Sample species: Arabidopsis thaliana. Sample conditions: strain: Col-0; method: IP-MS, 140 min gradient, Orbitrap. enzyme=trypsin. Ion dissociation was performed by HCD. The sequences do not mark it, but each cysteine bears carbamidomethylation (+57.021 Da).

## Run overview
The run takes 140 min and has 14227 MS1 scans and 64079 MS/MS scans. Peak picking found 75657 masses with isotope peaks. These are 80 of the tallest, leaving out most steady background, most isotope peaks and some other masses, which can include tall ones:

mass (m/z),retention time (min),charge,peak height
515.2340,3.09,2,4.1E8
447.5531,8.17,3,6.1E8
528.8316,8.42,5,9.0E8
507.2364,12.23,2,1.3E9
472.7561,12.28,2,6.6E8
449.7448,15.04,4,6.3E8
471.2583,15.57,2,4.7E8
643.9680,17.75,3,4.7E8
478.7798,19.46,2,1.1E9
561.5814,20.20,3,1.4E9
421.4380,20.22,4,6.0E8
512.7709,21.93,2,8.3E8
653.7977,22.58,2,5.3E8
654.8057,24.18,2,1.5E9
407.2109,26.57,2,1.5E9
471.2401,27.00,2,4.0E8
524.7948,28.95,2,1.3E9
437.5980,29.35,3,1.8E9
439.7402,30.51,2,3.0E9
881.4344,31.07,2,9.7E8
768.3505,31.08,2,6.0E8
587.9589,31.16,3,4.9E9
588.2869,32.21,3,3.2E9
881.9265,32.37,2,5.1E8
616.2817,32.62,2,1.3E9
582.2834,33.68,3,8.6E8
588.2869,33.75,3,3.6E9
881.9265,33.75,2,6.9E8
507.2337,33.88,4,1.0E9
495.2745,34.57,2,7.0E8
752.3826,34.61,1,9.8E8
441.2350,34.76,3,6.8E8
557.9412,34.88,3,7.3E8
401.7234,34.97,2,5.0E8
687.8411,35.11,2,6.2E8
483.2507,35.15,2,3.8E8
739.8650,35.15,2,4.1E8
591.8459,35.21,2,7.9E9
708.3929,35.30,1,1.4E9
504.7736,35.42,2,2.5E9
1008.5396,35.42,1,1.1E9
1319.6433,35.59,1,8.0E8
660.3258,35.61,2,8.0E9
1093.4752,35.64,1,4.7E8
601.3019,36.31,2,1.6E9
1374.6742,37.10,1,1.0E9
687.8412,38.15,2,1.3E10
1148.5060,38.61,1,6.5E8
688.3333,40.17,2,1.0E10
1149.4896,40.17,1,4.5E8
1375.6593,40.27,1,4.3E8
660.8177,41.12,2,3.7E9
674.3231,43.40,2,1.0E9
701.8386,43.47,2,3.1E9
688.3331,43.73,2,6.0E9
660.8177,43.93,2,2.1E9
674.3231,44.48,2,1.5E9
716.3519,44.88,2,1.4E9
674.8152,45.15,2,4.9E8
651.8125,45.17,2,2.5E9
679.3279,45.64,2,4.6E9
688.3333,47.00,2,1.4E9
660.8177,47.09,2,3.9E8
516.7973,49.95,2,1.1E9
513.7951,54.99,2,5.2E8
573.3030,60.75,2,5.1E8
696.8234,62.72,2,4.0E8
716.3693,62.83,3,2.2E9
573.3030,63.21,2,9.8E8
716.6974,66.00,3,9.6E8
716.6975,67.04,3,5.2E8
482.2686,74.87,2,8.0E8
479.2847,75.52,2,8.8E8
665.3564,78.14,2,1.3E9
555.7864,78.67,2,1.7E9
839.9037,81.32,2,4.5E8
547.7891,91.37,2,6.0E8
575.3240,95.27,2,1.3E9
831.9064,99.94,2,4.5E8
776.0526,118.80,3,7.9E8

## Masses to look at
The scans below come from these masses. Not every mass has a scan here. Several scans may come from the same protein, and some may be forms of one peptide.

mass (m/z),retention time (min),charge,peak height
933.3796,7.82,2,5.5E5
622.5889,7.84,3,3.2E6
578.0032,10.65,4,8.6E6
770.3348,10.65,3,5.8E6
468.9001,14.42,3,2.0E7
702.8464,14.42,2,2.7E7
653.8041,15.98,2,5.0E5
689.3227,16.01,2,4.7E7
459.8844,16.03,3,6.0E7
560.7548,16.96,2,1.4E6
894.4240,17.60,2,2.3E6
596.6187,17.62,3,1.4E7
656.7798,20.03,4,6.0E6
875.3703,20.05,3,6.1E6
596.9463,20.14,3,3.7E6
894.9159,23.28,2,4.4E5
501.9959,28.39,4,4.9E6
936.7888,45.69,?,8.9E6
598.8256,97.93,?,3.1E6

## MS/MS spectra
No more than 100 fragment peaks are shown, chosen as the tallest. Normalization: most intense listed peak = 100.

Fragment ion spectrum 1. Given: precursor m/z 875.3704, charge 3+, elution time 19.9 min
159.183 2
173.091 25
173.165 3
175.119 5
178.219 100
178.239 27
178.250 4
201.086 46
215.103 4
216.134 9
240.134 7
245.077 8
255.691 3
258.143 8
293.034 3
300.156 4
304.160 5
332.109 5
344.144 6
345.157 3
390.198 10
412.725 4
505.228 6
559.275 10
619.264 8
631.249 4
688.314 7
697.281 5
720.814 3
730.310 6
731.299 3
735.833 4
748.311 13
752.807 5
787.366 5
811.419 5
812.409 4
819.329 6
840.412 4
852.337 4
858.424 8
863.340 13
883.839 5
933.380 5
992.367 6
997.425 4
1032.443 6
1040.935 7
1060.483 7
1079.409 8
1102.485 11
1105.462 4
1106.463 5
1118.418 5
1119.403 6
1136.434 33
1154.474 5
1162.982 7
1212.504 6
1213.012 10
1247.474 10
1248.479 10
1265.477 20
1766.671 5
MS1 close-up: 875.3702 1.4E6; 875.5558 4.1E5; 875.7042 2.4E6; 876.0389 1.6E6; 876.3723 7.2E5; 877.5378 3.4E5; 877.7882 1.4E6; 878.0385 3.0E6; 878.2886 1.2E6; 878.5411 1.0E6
Annotation: 201.086 b2, 1136.434 y10, 173.091 a2, 1265.477 y11, 863.340 y7, 748.311 y6, 1102.485 b10, 1213.012 y21(2+) iso1, 1248.479 y11-18 iso1, 390.198 y3, 1247.474 y11-18, 216.134 int. SK, 245.077 int. DE, 1079.409 y9, 858.424 b8, 619.264 y5, 258.143 y2-18, 1040.935 y18(2+), 1162.982 y20(2+), 992.367 y8, 819.329 y14(2+), 1032.443 y18-17(2+), 344.144 int. EVD, 505.228 y4, 1212.504 y21(2+), 1119.403 y10-17, 730.310 y6-18, 697.281 y12(2+), 1766.671 y15, 933.380 y16(2+), 883.839 y15(2+), 1154.474 y20-17(2+), 332.109 int. DES, 1118.418 y10-18, 752.807 y13-18(2+), 215.103 int. VD, 631.249 b6, 300.156 b3, 1105.462 y19(2+), 840.412 b8-18, 997.425 y17(2+), 735.833 b13-18(2+)
Ranked matches:
1. AEVDESKVEDEKEGSEDENDNEK	almost certain, 99%

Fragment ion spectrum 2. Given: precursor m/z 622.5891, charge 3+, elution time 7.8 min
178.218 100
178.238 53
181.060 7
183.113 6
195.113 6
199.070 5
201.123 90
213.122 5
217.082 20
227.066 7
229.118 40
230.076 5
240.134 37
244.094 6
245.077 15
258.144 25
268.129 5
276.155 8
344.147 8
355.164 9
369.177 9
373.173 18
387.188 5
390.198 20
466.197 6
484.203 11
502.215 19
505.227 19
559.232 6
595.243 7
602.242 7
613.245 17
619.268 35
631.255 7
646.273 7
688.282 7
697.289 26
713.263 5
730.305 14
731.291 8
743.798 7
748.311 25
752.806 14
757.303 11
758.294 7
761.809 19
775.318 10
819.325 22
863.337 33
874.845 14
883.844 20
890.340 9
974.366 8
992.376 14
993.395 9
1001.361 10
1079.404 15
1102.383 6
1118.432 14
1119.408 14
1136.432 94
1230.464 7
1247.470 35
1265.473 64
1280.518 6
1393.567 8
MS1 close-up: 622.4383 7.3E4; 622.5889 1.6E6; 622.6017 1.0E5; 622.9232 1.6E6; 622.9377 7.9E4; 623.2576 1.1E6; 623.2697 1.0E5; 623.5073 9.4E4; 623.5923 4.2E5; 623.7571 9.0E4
Compared with scan 1, this peptide measures about 758.34 Da lighter. The peaks in common include scan 1's y7, y8, y9, y10, y11, y12(2+), y14(2+) and y15(2+). Shifted by that mass: that scan's b10 to 344.147 (b3 here).
Annotation: 1136.432 y10, 201.123 a2, 1265.473 y11, 229.118 b2, 619.268 y5, 863.337 y7, 697.289 y12(2+), 258.144 y2-18, 748.311 y6, 819.325 y14(2+), 390.198 y3, 883.844 y15(2+), 217.082 int. SE, 502.215 b9(2+), 505.227 y4, 761.809 y13(2+), 373.173 y3-17, 245.077 int. ED, 1079.404 y9, 992.376 y8, 1119.408 y10-17, 730.305 y6-18, 874.845 y15-18(2+), 752.806 y13-18(2+), 369.177 int. EKE-18, 1393.567 y12, 731.291 y6-17, 344.147 b3, 276.155 y2, 974.366 y8-18, 602.242 y5-17, 1230.464 b11-17, 227.066 int. ED-18, 688.282 y12-18(2+), 244.094 int. EN, 230.076 int. ND, 387.188 int. EKE, 199.070 int. SE-18
Ranked matches:
1. VEDEKEGSEDENDNEK	almost certain, 99%

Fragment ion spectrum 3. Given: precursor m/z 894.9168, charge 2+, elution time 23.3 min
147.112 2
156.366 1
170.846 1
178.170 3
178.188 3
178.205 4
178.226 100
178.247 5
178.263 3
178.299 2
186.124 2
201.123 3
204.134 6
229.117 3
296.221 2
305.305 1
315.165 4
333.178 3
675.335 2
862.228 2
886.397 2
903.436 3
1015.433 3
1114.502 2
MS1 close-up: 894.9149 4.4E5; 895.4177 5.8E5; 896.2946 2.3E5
Annotation: 204.134 y2, 315.165 a3, 1015.433 b9, 201.123 a2, 333.178 y3, 903.436 y8, 229.117 b2, 886.397 b8, 1114.502 b10, 675.335 y6, 147.112 y1, 186.124 y2-18
Ranked matches:
1. VENGDENKQ[Deamidated]VENVEGK	more likely than not, 70%
2. VEN[Deamidated]GDENKQVENVEGK	less likely, 20%
The doubt is over which residue is modified.

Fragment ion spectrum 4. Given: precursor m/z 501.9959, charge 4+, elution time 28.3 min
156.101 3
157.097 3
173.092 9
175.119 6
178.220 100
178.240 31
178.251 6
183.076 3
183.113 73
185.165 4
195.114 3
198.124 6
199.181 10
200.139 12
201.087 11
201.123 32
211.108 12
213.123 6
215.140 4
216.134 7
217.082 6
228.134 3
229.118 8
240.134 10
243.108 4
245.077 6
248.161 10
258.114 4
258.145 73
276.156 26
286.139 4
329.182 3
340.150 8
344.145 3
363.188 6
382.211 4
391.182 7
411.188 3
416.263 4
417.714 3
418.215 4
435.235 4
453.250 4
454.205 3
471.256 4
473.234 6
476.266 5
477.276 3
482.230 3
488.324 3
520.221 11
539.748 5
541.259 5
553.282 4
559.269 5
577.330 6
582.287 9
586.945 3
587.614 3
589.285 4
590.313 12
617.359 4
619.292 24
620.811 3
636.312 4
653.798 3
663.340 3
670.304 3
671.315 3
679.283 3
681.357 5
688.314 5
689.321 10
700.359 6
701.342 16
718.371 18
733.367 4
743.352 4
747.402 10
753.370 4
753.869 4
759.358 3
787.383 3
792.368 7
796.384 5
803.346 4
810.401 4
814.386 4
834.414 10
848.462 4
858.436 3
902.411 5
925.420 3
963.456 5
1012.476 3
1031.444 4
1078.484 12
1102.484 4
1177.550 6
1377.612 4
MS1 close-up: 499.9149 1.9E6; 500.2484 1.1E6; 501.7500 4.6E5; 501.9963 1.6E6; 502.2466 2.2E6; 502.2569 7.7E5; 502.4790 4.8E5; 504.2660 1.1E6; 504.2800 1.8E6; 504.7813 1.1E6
Annotation: 258.145 y2-18, 201.123 a2, 276.156 y2, 619.292 y5, 1078.484 y9, 211.108 b2-18, 520.221 y4, 834.414 y7, 689.321 y12(2+), 747.402 y6, 340.150 b3-18, 229.118 b2, 391.182 y3, 473.234 y8-18(2+), 1177.550 y10, 963.456 y8, 539.748 y9(2+), 681.357 b7-18, 589.285 y10(2+), 753.869 y13(2+) iso1, 810.401 b8-18, 753.370 y13(2+), 1377.612 y12, 344.145 int. EVD, 482.230 y8(2+), 417.714 y7(2+), 653.798 y11(2+), 411.188 b4-18, 329.182 int. KAE
Ranked matches:
1. EVEAAKAEVDESKVEDEK	almost certain, 99%

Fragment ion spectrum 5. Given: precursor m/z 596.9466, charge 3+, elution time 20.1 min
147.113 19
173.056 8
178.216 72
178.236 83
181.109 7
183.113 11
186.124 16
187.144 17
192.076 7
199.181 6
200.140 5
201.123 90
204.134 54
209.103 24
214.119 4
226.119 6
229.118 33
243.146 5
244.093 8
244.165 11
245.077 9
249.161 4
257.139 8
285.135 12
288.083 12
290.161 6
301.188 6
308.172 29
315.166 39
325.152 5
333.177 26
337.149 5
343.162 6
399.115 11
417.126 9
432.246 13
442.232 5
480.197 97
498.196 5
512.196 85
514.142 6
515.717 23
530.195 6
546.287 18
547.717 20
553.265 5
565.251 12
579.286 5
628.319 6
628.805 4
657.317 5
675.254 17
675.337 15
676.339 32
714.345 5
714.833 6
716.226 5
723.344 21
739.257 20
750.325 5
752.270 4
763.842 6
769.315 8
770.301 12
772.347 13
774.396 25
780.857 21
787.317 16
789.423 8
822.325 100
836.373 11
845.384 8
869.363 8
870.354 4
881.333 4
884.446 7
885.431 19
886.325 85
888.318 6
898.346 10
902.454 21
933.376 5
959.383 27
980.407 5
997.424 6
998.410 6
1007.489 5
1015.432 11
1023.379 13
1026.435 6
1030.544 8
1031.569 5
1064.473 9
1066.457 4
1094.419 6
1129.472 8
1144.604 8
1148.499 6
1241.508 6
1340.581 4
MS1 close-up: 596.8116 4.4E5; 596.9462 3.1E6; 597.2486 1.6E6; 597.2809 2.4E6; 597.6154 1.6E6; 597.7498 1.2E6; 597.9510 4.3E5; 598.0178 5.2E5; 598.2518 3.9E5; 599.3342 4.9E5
Annotation: 201.123 a2, 204.134 y2, 315.166 y3-18, 229.118 b2, 333.177 y3, 774.396 y7, 780.857 y14(2+), 902.454 y8, 723.344 y13(2+), 147.113 y1, 885.431 y8-17, 546.287 y5, 186.124 y2-18, 675.337 y6, 432.246 y4, 772.347 y14-17(2+), 288.083 int. N[Deamidated]GD, 836.373 y15-18(2+), 1015.432 b9, 417.126 int. EN[Deamidated]GD, 1030.544 y9, 845.384 y15(2+), 869.363 b8-18, 1144.604 y10, 884.446 y8-18, 714.833 y13-17(2+), 998.410 b9-17, 997.424 b9-18, 343.162 int. VEN, 628.319 y11-18(2+), 657.317 y6-18, 442.232 int. VENV, 325.152 int. VEN-18, 714.345 y13-18(2+), 1340.581 b12-17, 870.354 b8-17, 628.805 y11-17(2+)
Ranked matches:
1. VEN[Deamidated]GDENKQVENVEGK	highly likely, 95%

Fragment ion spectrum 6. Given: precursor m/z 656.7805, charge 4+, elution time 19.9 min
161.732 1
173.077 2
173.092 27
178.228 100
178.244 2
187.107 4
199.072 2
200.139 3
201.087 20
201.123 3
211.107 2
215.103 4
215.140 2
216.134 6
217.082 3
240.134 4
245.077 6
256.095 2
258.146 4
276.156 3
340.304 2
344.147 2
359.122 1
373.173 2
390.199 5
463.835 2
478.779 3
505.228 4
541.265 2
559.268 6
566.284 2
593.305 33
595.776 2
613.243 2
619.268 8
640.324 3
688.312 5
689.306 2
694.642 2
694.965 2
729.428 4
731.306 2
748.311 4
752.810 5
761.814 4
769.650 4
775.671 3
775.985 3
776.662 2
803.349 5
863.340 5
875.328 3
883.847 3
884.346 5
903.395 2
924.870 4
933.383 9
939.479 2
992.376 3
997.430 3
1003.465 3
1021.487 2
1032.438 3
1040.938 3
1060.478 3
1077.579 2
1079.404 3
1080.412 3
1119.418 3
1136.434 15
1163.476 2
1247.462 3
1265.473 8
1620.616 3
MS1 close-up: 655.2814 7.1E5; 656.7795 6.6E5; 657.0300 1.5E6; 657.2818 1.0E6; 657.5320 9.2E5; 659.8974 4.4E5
The same neutral mass as scan 1, at another charge and at about the same time. Shared peaks include scan 1's y8, y9, y10, y11, y15(2+), y16(2+), y17(2+) and y18(2+).
Annotation: 173.092 a2, 201.087 b2, 1136.434 y10, 933.383 y16(2+), 1265.473 y11, 619.268 y5, 884.346 y15(2+) iso1, 863.340 y7, 752.810 y13-18(2+), 390.199 y3, 761.814 y13(2+), 748.311 y6, 505.228 y4, 258.146 y2-18, 924.870 y16-17(2+), 1247.462 y11-18, 992.376 y8, 883.847 y15(2+), 1119.418 y10-17, 1040.938 y18(2+), 1032.438 y18-17(2+), 1080.412 y9 iso1, 1079.404 y9, 997.430 y17(2+), 875.328 y15-17(2+), 1620.616 y14-17, 276.156 y2, 344.147 int. EVD, 613.243 b6-18, 373.173 y3-17, 359.122 int. DEN
Ranked matches:
1. AEVDESKVEDEKEGSEDENDNEK	almost certain, 99%

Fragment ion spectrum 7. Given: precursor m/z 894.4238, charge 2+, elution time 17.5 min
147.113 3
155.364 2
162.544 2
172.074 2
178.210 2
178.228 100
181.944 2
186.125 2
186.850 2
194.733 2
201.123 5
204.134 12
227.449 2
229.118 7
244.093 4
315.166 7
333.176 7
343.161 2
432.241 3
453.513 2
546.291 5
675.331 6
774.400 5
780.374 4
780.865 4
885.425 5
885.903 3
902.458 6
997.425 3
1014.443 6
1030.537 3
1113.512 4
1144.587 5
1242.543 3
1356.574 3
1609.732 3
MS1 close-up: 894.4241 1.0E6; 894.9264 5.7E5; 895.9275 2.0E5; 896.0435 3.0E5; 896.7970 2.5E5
Compared with scan 5, the neutral mass is about 0.98 Da lighter. The peaks in common include scan 5's y3, y4, y5, y6, y7, y8, y9 and y10. Shifted by that mass, divided by the ion's charge: that scan's b9 to 1014.443, y14(2+) to 780.374.
Annotation: 204.134 y2, 315.166 a3, 229.118 b2, 333.176 y3, 675.331 y6, 902.458 y8, 1014.443 b9, 201.123 a2, 1144.587 y10, 546.291 y5, 774.400 y7, 885.425 precursor-18(2+), 1113.512 b10, 780.374 y14(2+), 244.093 int. EN, 997.425 b9-17, 885.903 precursor-17(2+), 1242.543 b11, 1030.537 y9, 432.241 y4, 147.113 y1, 343.161 b3, 186.125 y2-18
Ranked matches:
1. VENGDENKQVENVEGK	almost certain, 99%

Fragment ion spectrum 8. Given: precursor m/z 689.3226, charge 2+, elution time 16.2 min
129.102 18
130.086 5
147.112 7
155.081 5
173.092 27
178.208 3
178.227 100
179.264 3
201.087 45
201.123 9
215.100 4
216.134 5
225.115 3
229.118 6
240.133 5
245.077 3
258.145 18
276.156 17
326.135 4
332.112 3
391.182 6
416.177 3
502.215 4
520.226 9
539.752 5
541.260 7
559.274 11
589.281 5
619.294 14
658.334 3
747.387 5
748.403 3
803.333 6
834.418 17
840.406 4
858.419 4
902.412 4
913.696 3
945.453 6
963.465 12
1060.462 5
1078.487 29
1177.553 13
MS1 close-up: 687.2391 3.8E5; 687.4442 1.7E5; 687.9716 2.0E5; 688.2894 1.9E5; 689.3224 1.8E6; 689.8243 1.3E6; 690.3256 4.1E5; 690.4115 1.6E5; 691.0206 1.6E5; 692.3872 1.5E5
Compared with scan 4, the neutral mass is about 627.32 Da lighter. Shared peaks include scan 4's y5, y6, y7, y8, y9, y9(2+), y10 and y10(2+).
Annotation: 201.087 b2, 1078.487 y9, 173.092 a2, 129.102 y1-18, 258.145 y2-18, 276.156 y2, 834.418 y7, 619.294 y5, 1177.553 y10, 963.465 y8, 520.226 y4, 201.123 int. EV-28, 147.112 y1, 945.453 y8-18, 229.118 int. EV, 391.182 y3, 130.086 y1-17, 539.752 y9(2+), 216.134 int. SK, 589.281 y10(2+), 747.387 y6, 215.100 int. VD, 502.215 y4-18, 858.419 b8, 840.406 b8-18, 245.077 int. DE
Ranked matches:
1. AEVDESKVEDEK	almost certain, 99%

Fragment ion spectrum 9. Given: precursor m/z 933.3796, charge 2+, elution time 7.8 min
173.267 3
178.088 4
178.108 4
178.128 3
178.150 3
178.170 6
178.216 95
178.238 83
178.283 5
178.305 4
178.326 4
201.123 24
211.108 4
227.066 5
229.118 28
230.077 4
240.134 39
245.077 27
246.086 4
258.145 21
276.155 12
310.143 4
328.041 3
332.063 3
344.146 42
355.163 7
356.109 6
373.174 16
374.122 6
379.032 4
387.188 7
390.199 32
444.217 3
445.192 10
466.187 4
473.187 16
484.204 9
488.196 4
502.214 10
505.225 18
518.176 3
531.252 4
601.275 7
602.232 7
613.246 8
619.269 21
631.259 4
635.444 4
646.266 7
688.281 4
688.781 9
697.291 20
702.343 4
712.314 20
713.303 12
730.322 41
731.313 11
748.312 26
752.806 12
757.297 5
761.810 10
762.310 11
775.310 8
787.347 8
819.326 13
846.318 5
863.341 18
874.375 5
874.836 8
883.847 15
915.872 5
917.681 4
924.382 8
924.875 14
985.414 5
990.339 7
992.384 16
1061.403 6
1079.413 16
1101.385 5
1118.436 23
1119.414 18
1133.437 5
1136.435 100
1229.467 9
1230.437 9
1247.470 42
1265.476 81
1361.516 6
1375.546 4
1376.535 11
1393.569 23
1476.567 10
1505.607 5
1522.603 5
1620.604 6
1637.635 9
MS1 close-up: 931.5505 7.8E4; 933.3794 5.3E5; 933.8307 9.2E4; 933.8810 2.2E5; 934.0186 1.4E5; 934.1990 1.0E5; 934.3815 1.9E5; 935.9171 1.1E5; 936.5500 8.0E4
Same neutral mass as scan 2, in a different charge state and at about the same time. The peaks in common include scan 2's y9, y10, y11, y12, y12(2+), y13(2+), y14(2+) and y15(2+).
Annotation: 1136.435 y10, 1265.476 y11, 344.146 b3, 730.322 b6, 390.199 y3, 229.118 b2, 245.077 int. ED, 748.312 y6, 201.123 a2, 1393.569 y12, 1118.436 b10, 619.269 y5, 258.145 y2-18, 697.291 y12(2+), 712.314 b6-18, 1119.414 y10-17, 505.225 y4, 863.341 y7, 992.384 y8, 1079.413 y9, 373.174 y3-17, 473.187 b4, 883.847 y15(2+), 924.875 precursor-17(2+), 819.326 y14(2+), 752.806 y13-18(2+), 276.155 y2, 713.303 b6-17, 1376.535 y12-17, 762.310 y13(2+) iso1, 502.214 b9(2+), 761.810 y13(2+), 1476.567 b13, 445.192 a4, 1637.635 y14, 688.781 y12-17(2+), 1229.467 b11-18, 874.836 y15-18(2+), 787.347 b7, 924.382 precursor-18(2+), 601.275 b5, 387.188 int. EKE, 356.109 int. EDE-18, 374.122 int. EDE, 1620.604 y14-17, 1061.403 y9-18, 1361.516 b12, 1522.603 y13, 874.375 b8, 1505.607 y13-17, 985.414 b9-18, 846.318 y7-17, 227.066 int. ED-18, 688.281 y12-18(2+), 1375.546 y12-18, 211.108 b2-18, 230.077 int. ND, 488.196 y4-17
Ranked matches:
1. VEDEKEGSEDENDNEK	almost certain, 99%

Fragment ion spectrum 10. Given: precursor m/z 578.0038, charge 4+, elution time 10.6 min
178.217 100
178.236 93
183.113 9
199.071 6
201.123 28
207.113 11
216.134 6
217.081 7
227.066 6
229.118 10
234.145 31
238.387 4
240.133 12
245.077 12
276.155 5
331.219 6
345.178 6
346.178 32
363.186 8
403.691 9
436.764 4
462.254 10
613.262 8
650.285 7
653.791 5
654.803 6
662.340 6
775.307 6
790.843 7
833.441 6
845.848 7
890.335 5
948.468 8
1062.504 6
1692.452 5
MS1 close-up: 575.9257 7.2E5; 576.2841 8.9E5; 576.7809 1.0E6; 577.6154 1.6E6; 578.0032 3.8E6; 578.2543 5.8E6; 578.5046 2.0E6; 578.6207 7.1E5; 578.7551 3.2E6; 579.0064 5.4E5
Relative to scan 2, the neutral mass is about 443.24 Da heavier. Recurring here: that scan's b2. Shifted by that mass: that scan's y3 to 833.441 (y7 here), y4 to 948.468 (y8 here), y5 to 1062.504 (y9 here).
Annotation: 234.145 y2, 201.123 a2, 229.118 b2, 462.254 y4, 948.468 y8, 363.186 y3, 845.848 y15-18(2+), 345.178 y3-18, 833.441 y7, 1062.504 y9, 216.134 y2-18, 653.791 y11(2+)
Ranked matches:
1. VEDEKEGSEDENDNEKVESK	highly likely, 90%

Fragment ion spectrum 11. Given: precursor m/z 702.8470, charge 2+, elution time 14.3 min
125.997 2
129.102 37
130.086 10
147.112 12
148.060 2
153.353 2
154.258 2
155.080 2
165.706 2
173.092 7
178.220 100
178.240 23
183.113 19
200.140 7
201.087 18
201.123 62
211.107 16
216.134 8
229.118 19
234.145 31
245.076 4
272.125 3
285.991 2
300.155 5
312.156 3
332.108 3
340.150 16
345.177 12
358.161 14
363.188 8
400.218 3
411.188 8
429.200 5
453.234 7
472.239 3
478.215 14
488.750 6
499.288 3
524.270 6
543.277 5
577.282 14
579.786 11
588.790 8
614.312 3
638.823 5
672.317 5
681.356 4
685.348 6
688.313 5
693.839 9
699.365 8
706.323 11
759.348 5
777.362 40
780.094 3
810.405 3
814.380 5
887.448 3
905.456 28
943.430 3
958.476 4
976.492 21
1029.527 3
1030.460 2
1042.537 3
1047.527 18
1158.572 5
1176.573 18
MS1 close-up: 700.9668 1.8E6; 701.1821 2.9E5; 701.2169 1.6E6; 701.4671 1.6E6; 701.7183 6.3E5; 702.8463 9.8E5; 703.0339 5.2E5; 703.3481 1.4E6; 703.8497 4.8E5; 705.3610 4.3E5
Relative to scan 4, the neutral mass is about 600.28 Da lighter. Recurring here: scan 4's b2. Moved by the same mass, divided by the ion's charge: scan 4's y7 to 234.145 (y2 here), y8 to 363.188 (y3 here), y9 to 478.215 (y4 here), y10 to 577.282 (y5 here), y13(2+) to 453.234 (y8(2+) here).
Annotation: 201.123 a2, 777.362 y7, 129.102 y1-18, 234.145 y2, 905.456 y8, 976.492 y9, 229.118 b2, 1176.573 y11, 1047.527 y10, 201.087 int. EA, 340.150 b3-18, 211.107 b2-18, 478.215 y4, 358.161 b3, 577.282 y5, 147.112 y1, 345.177 y3-18, 706.323 y6, 579.786 y11-18(2+), 130.086 y1-17, 693.839 precursor-18(2+), 216.134 y2-18, 588.790 y11(2+), 699.365 b7, 411.188 b4-18, 363.188 y3, 200.140 int. AK, 173.092 int. EA-28, 453.234 y8(2+), 524.270 y10(2+), 488.750 y9(2+), 759.348 y7-18, 300.155 int. VEA, 1158.572 y11-18, 429.200 b4, 688.313 y6-18, 681.356 b7-18, 245.076 int. DE, 958.476 y9-18, 810.405 b8-18, 887.448 y8-18, 332.108 int. DES, 400.218 int. EAAK, 1029.527 y10-18, 272.125 int. EAA
Ranked matches:
1. EVEAAKAEVDESK	almost certain, 99%

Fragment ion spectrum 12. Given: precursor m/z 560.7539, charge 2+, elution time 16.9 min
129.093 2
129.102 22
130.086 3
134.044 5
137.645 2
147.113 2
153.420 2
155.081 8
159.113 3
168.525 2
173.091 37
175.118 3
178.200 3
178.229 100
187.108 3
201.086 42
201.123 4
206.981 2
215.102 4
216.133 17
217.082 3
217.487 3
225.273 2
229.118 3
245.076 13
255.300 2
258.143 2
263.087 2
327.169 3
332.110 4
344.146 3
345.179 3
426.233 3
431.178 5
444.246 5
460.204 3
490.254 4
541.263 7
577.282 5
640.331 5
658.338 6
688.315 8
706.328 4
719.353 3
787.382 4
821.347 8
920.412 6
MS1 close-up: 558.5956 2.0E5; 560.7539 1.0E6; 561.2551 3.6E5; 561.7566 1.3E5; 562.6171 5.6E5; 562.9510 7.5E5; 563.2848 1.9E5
Compared with scan 8, this peptide measures about 257.14 Da lighter. The peaks in common include that scan's b2. Moved by the same mass: that scan's y3 to 134.044 (y1 here), y4 to 263.087 (y2 here), y6 to 490.254 (y4 here), y7 to 577.282 (y5 here), y8 to 706.328 (y6 here).
Annotation: 201.086 b2, 173.091 a2, 245.076 y2-18, 821.347 y7, 688.315 y6-18, 920.412 y8, 577.282 y5, 134.044 y1, 444.246 int. ESKV, 431.178 int. VDES, 332.110 int. DES, 490.254 y4, 706.328 y6, 344.146 y3-18, 345.179 int. ESK, 460.204 int. DESK, 263.087 y2
Ranked matches:
1. AEVDESKVED	almost certain, 99%

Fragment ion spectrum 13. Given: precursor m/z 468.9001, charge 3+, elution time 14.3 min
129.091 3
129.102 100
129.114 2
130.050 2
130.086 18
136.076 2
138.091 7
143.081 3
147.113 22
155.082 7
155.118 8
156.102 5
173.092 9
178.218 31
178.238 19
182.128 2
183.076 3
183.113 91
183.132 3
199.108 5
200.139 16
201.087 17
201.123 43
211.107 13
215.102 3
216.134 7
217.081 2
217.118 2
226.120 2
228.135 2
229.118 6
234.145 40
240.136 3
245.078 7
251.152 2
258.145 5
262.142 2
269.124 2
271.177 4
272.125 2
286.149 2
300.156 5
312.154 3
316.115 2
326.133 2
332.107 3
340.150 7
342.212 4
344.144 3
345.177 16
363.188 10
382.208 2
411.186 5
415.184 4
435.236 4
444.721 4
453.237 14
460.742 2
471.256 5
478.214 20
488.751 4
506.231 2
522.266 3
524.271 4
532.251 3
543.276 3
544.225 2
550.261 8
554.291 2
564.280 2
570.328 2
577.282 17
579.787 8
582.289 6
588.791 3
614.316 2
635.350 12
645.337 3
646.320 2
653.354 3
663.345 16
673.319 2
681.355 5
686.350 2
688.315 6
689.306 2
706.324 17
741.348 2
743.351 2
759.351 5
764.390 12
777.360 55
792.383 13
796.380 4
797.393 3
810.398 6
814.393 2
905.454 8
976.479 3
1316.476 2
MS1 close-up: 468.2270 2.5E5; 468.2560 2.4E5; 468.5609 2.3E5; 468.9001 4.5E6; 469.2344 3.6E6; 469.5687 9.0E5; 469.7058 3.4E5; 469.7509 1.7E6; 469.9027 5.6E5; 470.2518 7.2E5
The same neutral mass as scan 11, in a different charge state and at about the same time. Recurring here: that scan's y5, y6, y7, y8, y8(2+), y9(2+), y10(2+) and y11(2+).
Annotation: 129.102 y1-18, 777.360 y7, 201.123 a2, 234.145 y2, 147.113 y1, 478.214 y4, 130.086 y1-17, 577.282 y5, 706.324 y6, 201.087 int. EA, 200.139 int. AK, 345.177 y3-18, 453.237 y8(2+), 211.107 b2-18, 363.188 y3, 173.092 y3-18(2+), 579.787 y11-18(2+), 905.454 y8, 245.078 int. DE, 216.134 y2-18, 340.150 b3-18, 229.118 b2, 810.398 b8-18, 688.315 y6-18, 759.351 y7-18, 411.186 b4-18, 681.355 b7-18, 300.156 int. VEA, 488.751 y9(2+), 271.177 int. AAK, 444.721 y8-17(2+), 415.184 int. AEVD, 342.212 int. AAKA, 524.271 y10(2+), 344.144 int. EVD, 183.076 int. EA-18, 215.102 int. VD, 143.081 int. AA, 588.791 y11(2+), 332.107 int. DES, 217.081 int. ES, 326.133 int. EVD-18, 217.118 y2-17, 272.125 int. EAA
Ranked matches:
1. EVEAAKAEVDESK	almost certain, 99%

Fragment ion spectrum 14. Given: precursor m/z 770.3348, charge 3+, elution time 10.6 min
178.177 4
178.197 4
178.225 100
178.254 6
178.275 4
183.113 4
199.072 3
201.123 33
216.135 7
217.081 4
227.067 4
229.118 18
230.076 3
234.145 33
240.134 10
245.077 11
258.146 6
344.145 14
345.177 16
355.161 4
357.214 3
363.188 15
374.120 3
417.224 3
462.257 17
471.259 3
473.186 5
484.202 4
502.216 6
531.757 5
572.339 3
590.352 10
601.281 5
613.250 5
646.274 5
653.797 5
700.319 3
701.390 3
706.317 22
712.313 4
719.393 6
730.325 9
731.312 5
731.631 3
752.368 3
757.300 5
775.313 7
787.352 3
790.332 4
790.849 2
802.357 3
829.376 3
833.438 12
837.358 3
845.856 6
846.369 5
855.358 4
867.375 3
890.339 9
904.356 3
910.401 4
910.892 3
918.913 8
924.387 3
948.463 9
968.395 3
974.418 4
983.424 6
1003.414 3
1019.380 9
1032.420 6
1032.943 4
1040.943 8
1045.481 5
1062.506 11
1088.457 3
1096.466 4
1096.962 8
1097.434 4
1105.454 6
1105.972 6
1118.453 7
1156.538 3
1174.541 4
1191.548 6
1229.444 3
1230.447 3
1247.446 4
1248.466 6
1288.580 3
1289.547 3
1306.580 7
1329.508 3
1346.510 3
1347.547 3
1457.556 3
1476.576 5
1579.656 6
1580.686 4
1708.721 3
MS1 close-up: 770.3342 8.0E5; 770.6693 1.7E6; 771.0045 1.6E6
The same neutral mass as scan 10, at another charge and at about the same time. Recurring here: scan 10's b2, y2, y3, y4, y7, y8, y9 and y11(2+).
Annotation: 234.145 y2, 201.123 a2, 229.118 b2, 462.257 y4, 345.177 y3-18, 363.188 y3, 344.145 b3, 833.438 y7, 1062.506 y9, 245.077 int. ED, 590.352 y5, 240.134 int. EK-18, 948.463 y8, 730.325 b6, 918.913 y16(2+), 1096.962 y19-17(2+), 1040.943 y18(2+), 216.135 y2-18, 1306.580 y11, 1118.453 b10, 1191.548 y10, 983.424 y17(2+), 719.393 y6, 845.856 y15-18(2+), 1032.420 y18-17(2+), 502.216 b9(2+), 1105.454 y19(2+), 258.146 int. EK, 1579.656 y14, 531.757 y9(2+), 1045.481 y9-17, 653.797 y11(2+), 473.186 b4, 1476.576 b13, 601.281 b5, 712.313 b6-18, 227.067 int. ED-18, 217.081 int. SE, 910.401 y16-17(2+), 790.332 y14(2+), 1096.466 y19-18(2+), 974.418 y17-18(2+), 1230.447 b11-17, 417.224 y7(2+), 1289.547 y11-17, 924.387 b16(2+), 199.072 int. SE-18, 787.352 b7, 572.339 y5-18, 1003.414 b9, 230.076 int. ND, 374.120 int. EDE, 357.214 int. EKV, 701.390 y6-18, 1708.721 y15, 1288.580 y11-18, 471.259 int. NEKV
Ranked matches:
1. VEDEKEGSEDENDNEKVESK	almost certain, 99%

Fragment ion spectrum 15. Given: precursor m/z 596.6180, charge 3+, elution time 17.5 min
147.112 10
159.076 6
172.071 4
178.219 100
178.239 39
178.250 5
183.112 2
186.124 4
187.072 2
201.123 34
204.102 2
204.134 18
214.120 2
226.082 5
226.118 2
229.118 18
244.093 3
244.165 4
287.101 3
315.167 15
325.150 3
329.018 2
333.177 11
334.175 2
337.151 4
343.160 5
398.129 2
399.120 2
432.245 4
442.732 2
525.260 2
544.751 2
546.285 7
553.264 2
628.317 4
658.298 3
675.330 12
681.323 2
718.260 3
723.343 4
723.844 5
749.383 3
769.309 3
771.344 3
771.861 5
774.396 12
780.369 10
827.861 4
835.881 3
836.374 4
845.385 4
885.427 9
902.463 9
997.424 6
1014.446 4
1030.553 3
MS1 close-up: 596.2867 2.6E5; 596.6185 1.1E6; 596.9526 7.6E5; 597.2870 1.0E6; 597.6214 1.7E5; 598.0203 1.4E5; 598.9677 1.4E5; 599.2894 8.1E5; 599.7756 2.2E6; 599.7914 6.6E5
The same neutral mass as scan 7, at another charge and at about the same time. The peaks in common include that scan's y3, y4, y5, y6, y7, y8, y9 and y14(2+).
Annotation: 201.123 a2, 204.134 y2, 229.118 b2, 315.167 a3, 675.330 y6, 774.396 y7, 333.177 y3, 147.112 y1, 780.369 y14(2+), 885.427 y8-17, 902.463 y8, 546.285 y5, 997.424 b9-17, 159.076 int. EG-28, 771.861 y14-17(2+), 343.160 b3, 226.082 int. EN-18, 723.844 y13(2+) iso1, 432.245 y4, 723.343 y13(2+), 836.374 y15-17(2+), 186.124 y2-18, 1014.446 b9, 172.071 int. NG, 628.317 y11-18(2+), 244.093 int. EN, 287.101 int. NGD, 1030.553 y9, 325.150 b3-18, 835.881 y15-18(2+), 658.298 y6-17, 214.120 int. NV, 187.072 int. EG, 442.732 y8-18(2+)
Ranked matches:
1. VENGDENKQVENVEGK	almost certain, 99%

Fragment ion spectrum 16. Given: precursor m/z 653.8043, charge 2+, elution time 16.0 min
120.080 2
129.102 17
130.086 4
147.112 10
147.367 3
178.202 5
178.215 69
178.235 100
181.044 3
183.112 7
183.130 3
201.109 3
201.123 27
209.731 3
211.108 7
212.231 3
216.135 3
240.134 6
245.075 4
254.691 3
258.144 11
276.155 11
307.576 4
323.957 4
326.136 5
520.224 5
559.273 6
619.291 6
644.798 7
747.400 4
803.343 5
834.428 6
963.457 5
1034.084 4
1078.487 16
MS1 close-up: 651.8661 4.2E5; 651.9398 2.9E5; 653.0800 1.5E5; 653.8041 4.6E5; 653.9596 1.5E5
Against scan 8, the neutral mass is about 71.04 Da lighter. The two peak together, so the shorter may have broken off the longer in the ion source. Shared peaks include scan 8's y1, y2, y4, y5, y8 and y9.
Annotation: 201.123 a2, 129.102 y1-18, 1078.487 y9, 276.155 y2, 258.144 y2-18, 147.112 y1, 211.108 b2-18, 644.798 precursor-18(2+), 619.291 y5, 963.457 y8, 326.136 b3-18, 520.224 y4, 130.086 y1-17
Ranked matches:
1. EVDESKVEDEK	almost certain, 99%

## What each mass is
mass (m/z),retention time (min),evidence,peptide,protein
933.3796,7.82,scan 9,VEDEKEGSEDENDNEK,DEK3
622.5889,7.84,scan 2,VEDEKEGSEDENDNEK,DEK3
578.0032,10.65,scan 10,VEDEKEGSEDENDNEKVESK,DEK3
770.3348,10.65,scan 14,VEDEKEGSEDENDNEKVESK,DEK3
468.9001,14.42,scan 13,EVEAAKAEVDESK,DEK3
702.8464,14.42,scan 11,EVEAAKAEVDESK,DEK3
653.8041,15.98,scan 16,EVDESKVEDEK,DEK3
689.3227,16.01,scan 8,AEVDESKVEDEK,DEK3
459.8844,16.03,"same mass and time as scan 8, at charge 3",AEVDESKVEDEK,DEK3
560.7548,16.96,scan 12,AEVDESKVED,DEK3
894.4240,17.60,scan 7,VENGDENKQVENVEGK,DEK3
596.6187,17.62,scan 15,VENGDENKQVENVEGK,DEK3
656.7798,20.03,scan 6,AEVDESKVEDEKEGSEDENDNEK,DEK3
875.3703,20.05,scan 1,AEVDESKVEDEKEGSEDENDNEK,DEK3
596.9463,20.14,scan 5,VEN[Deamidated]GDENKQVENVEGK,DEK3
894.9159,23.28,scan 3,VENGDENKQ[Deamidated]VENVEGK (site uncertain),DEK3
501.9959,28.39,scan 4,EVEAAKAEVDESKVEDEK,DEK3
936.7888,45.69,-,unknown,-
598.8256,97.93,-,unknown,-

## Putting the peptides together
- Scans 1, 2, 3, 4, 5, 6, 7, 8, 9, 10, 11, 12, 13, 14, 15 and 16: 9 peptides of DEK domain-containing chromatin-associated protein 3 (DEK3, Q9SUA1). These scans cover residues 200-215 and 227-259 of its 763 residues.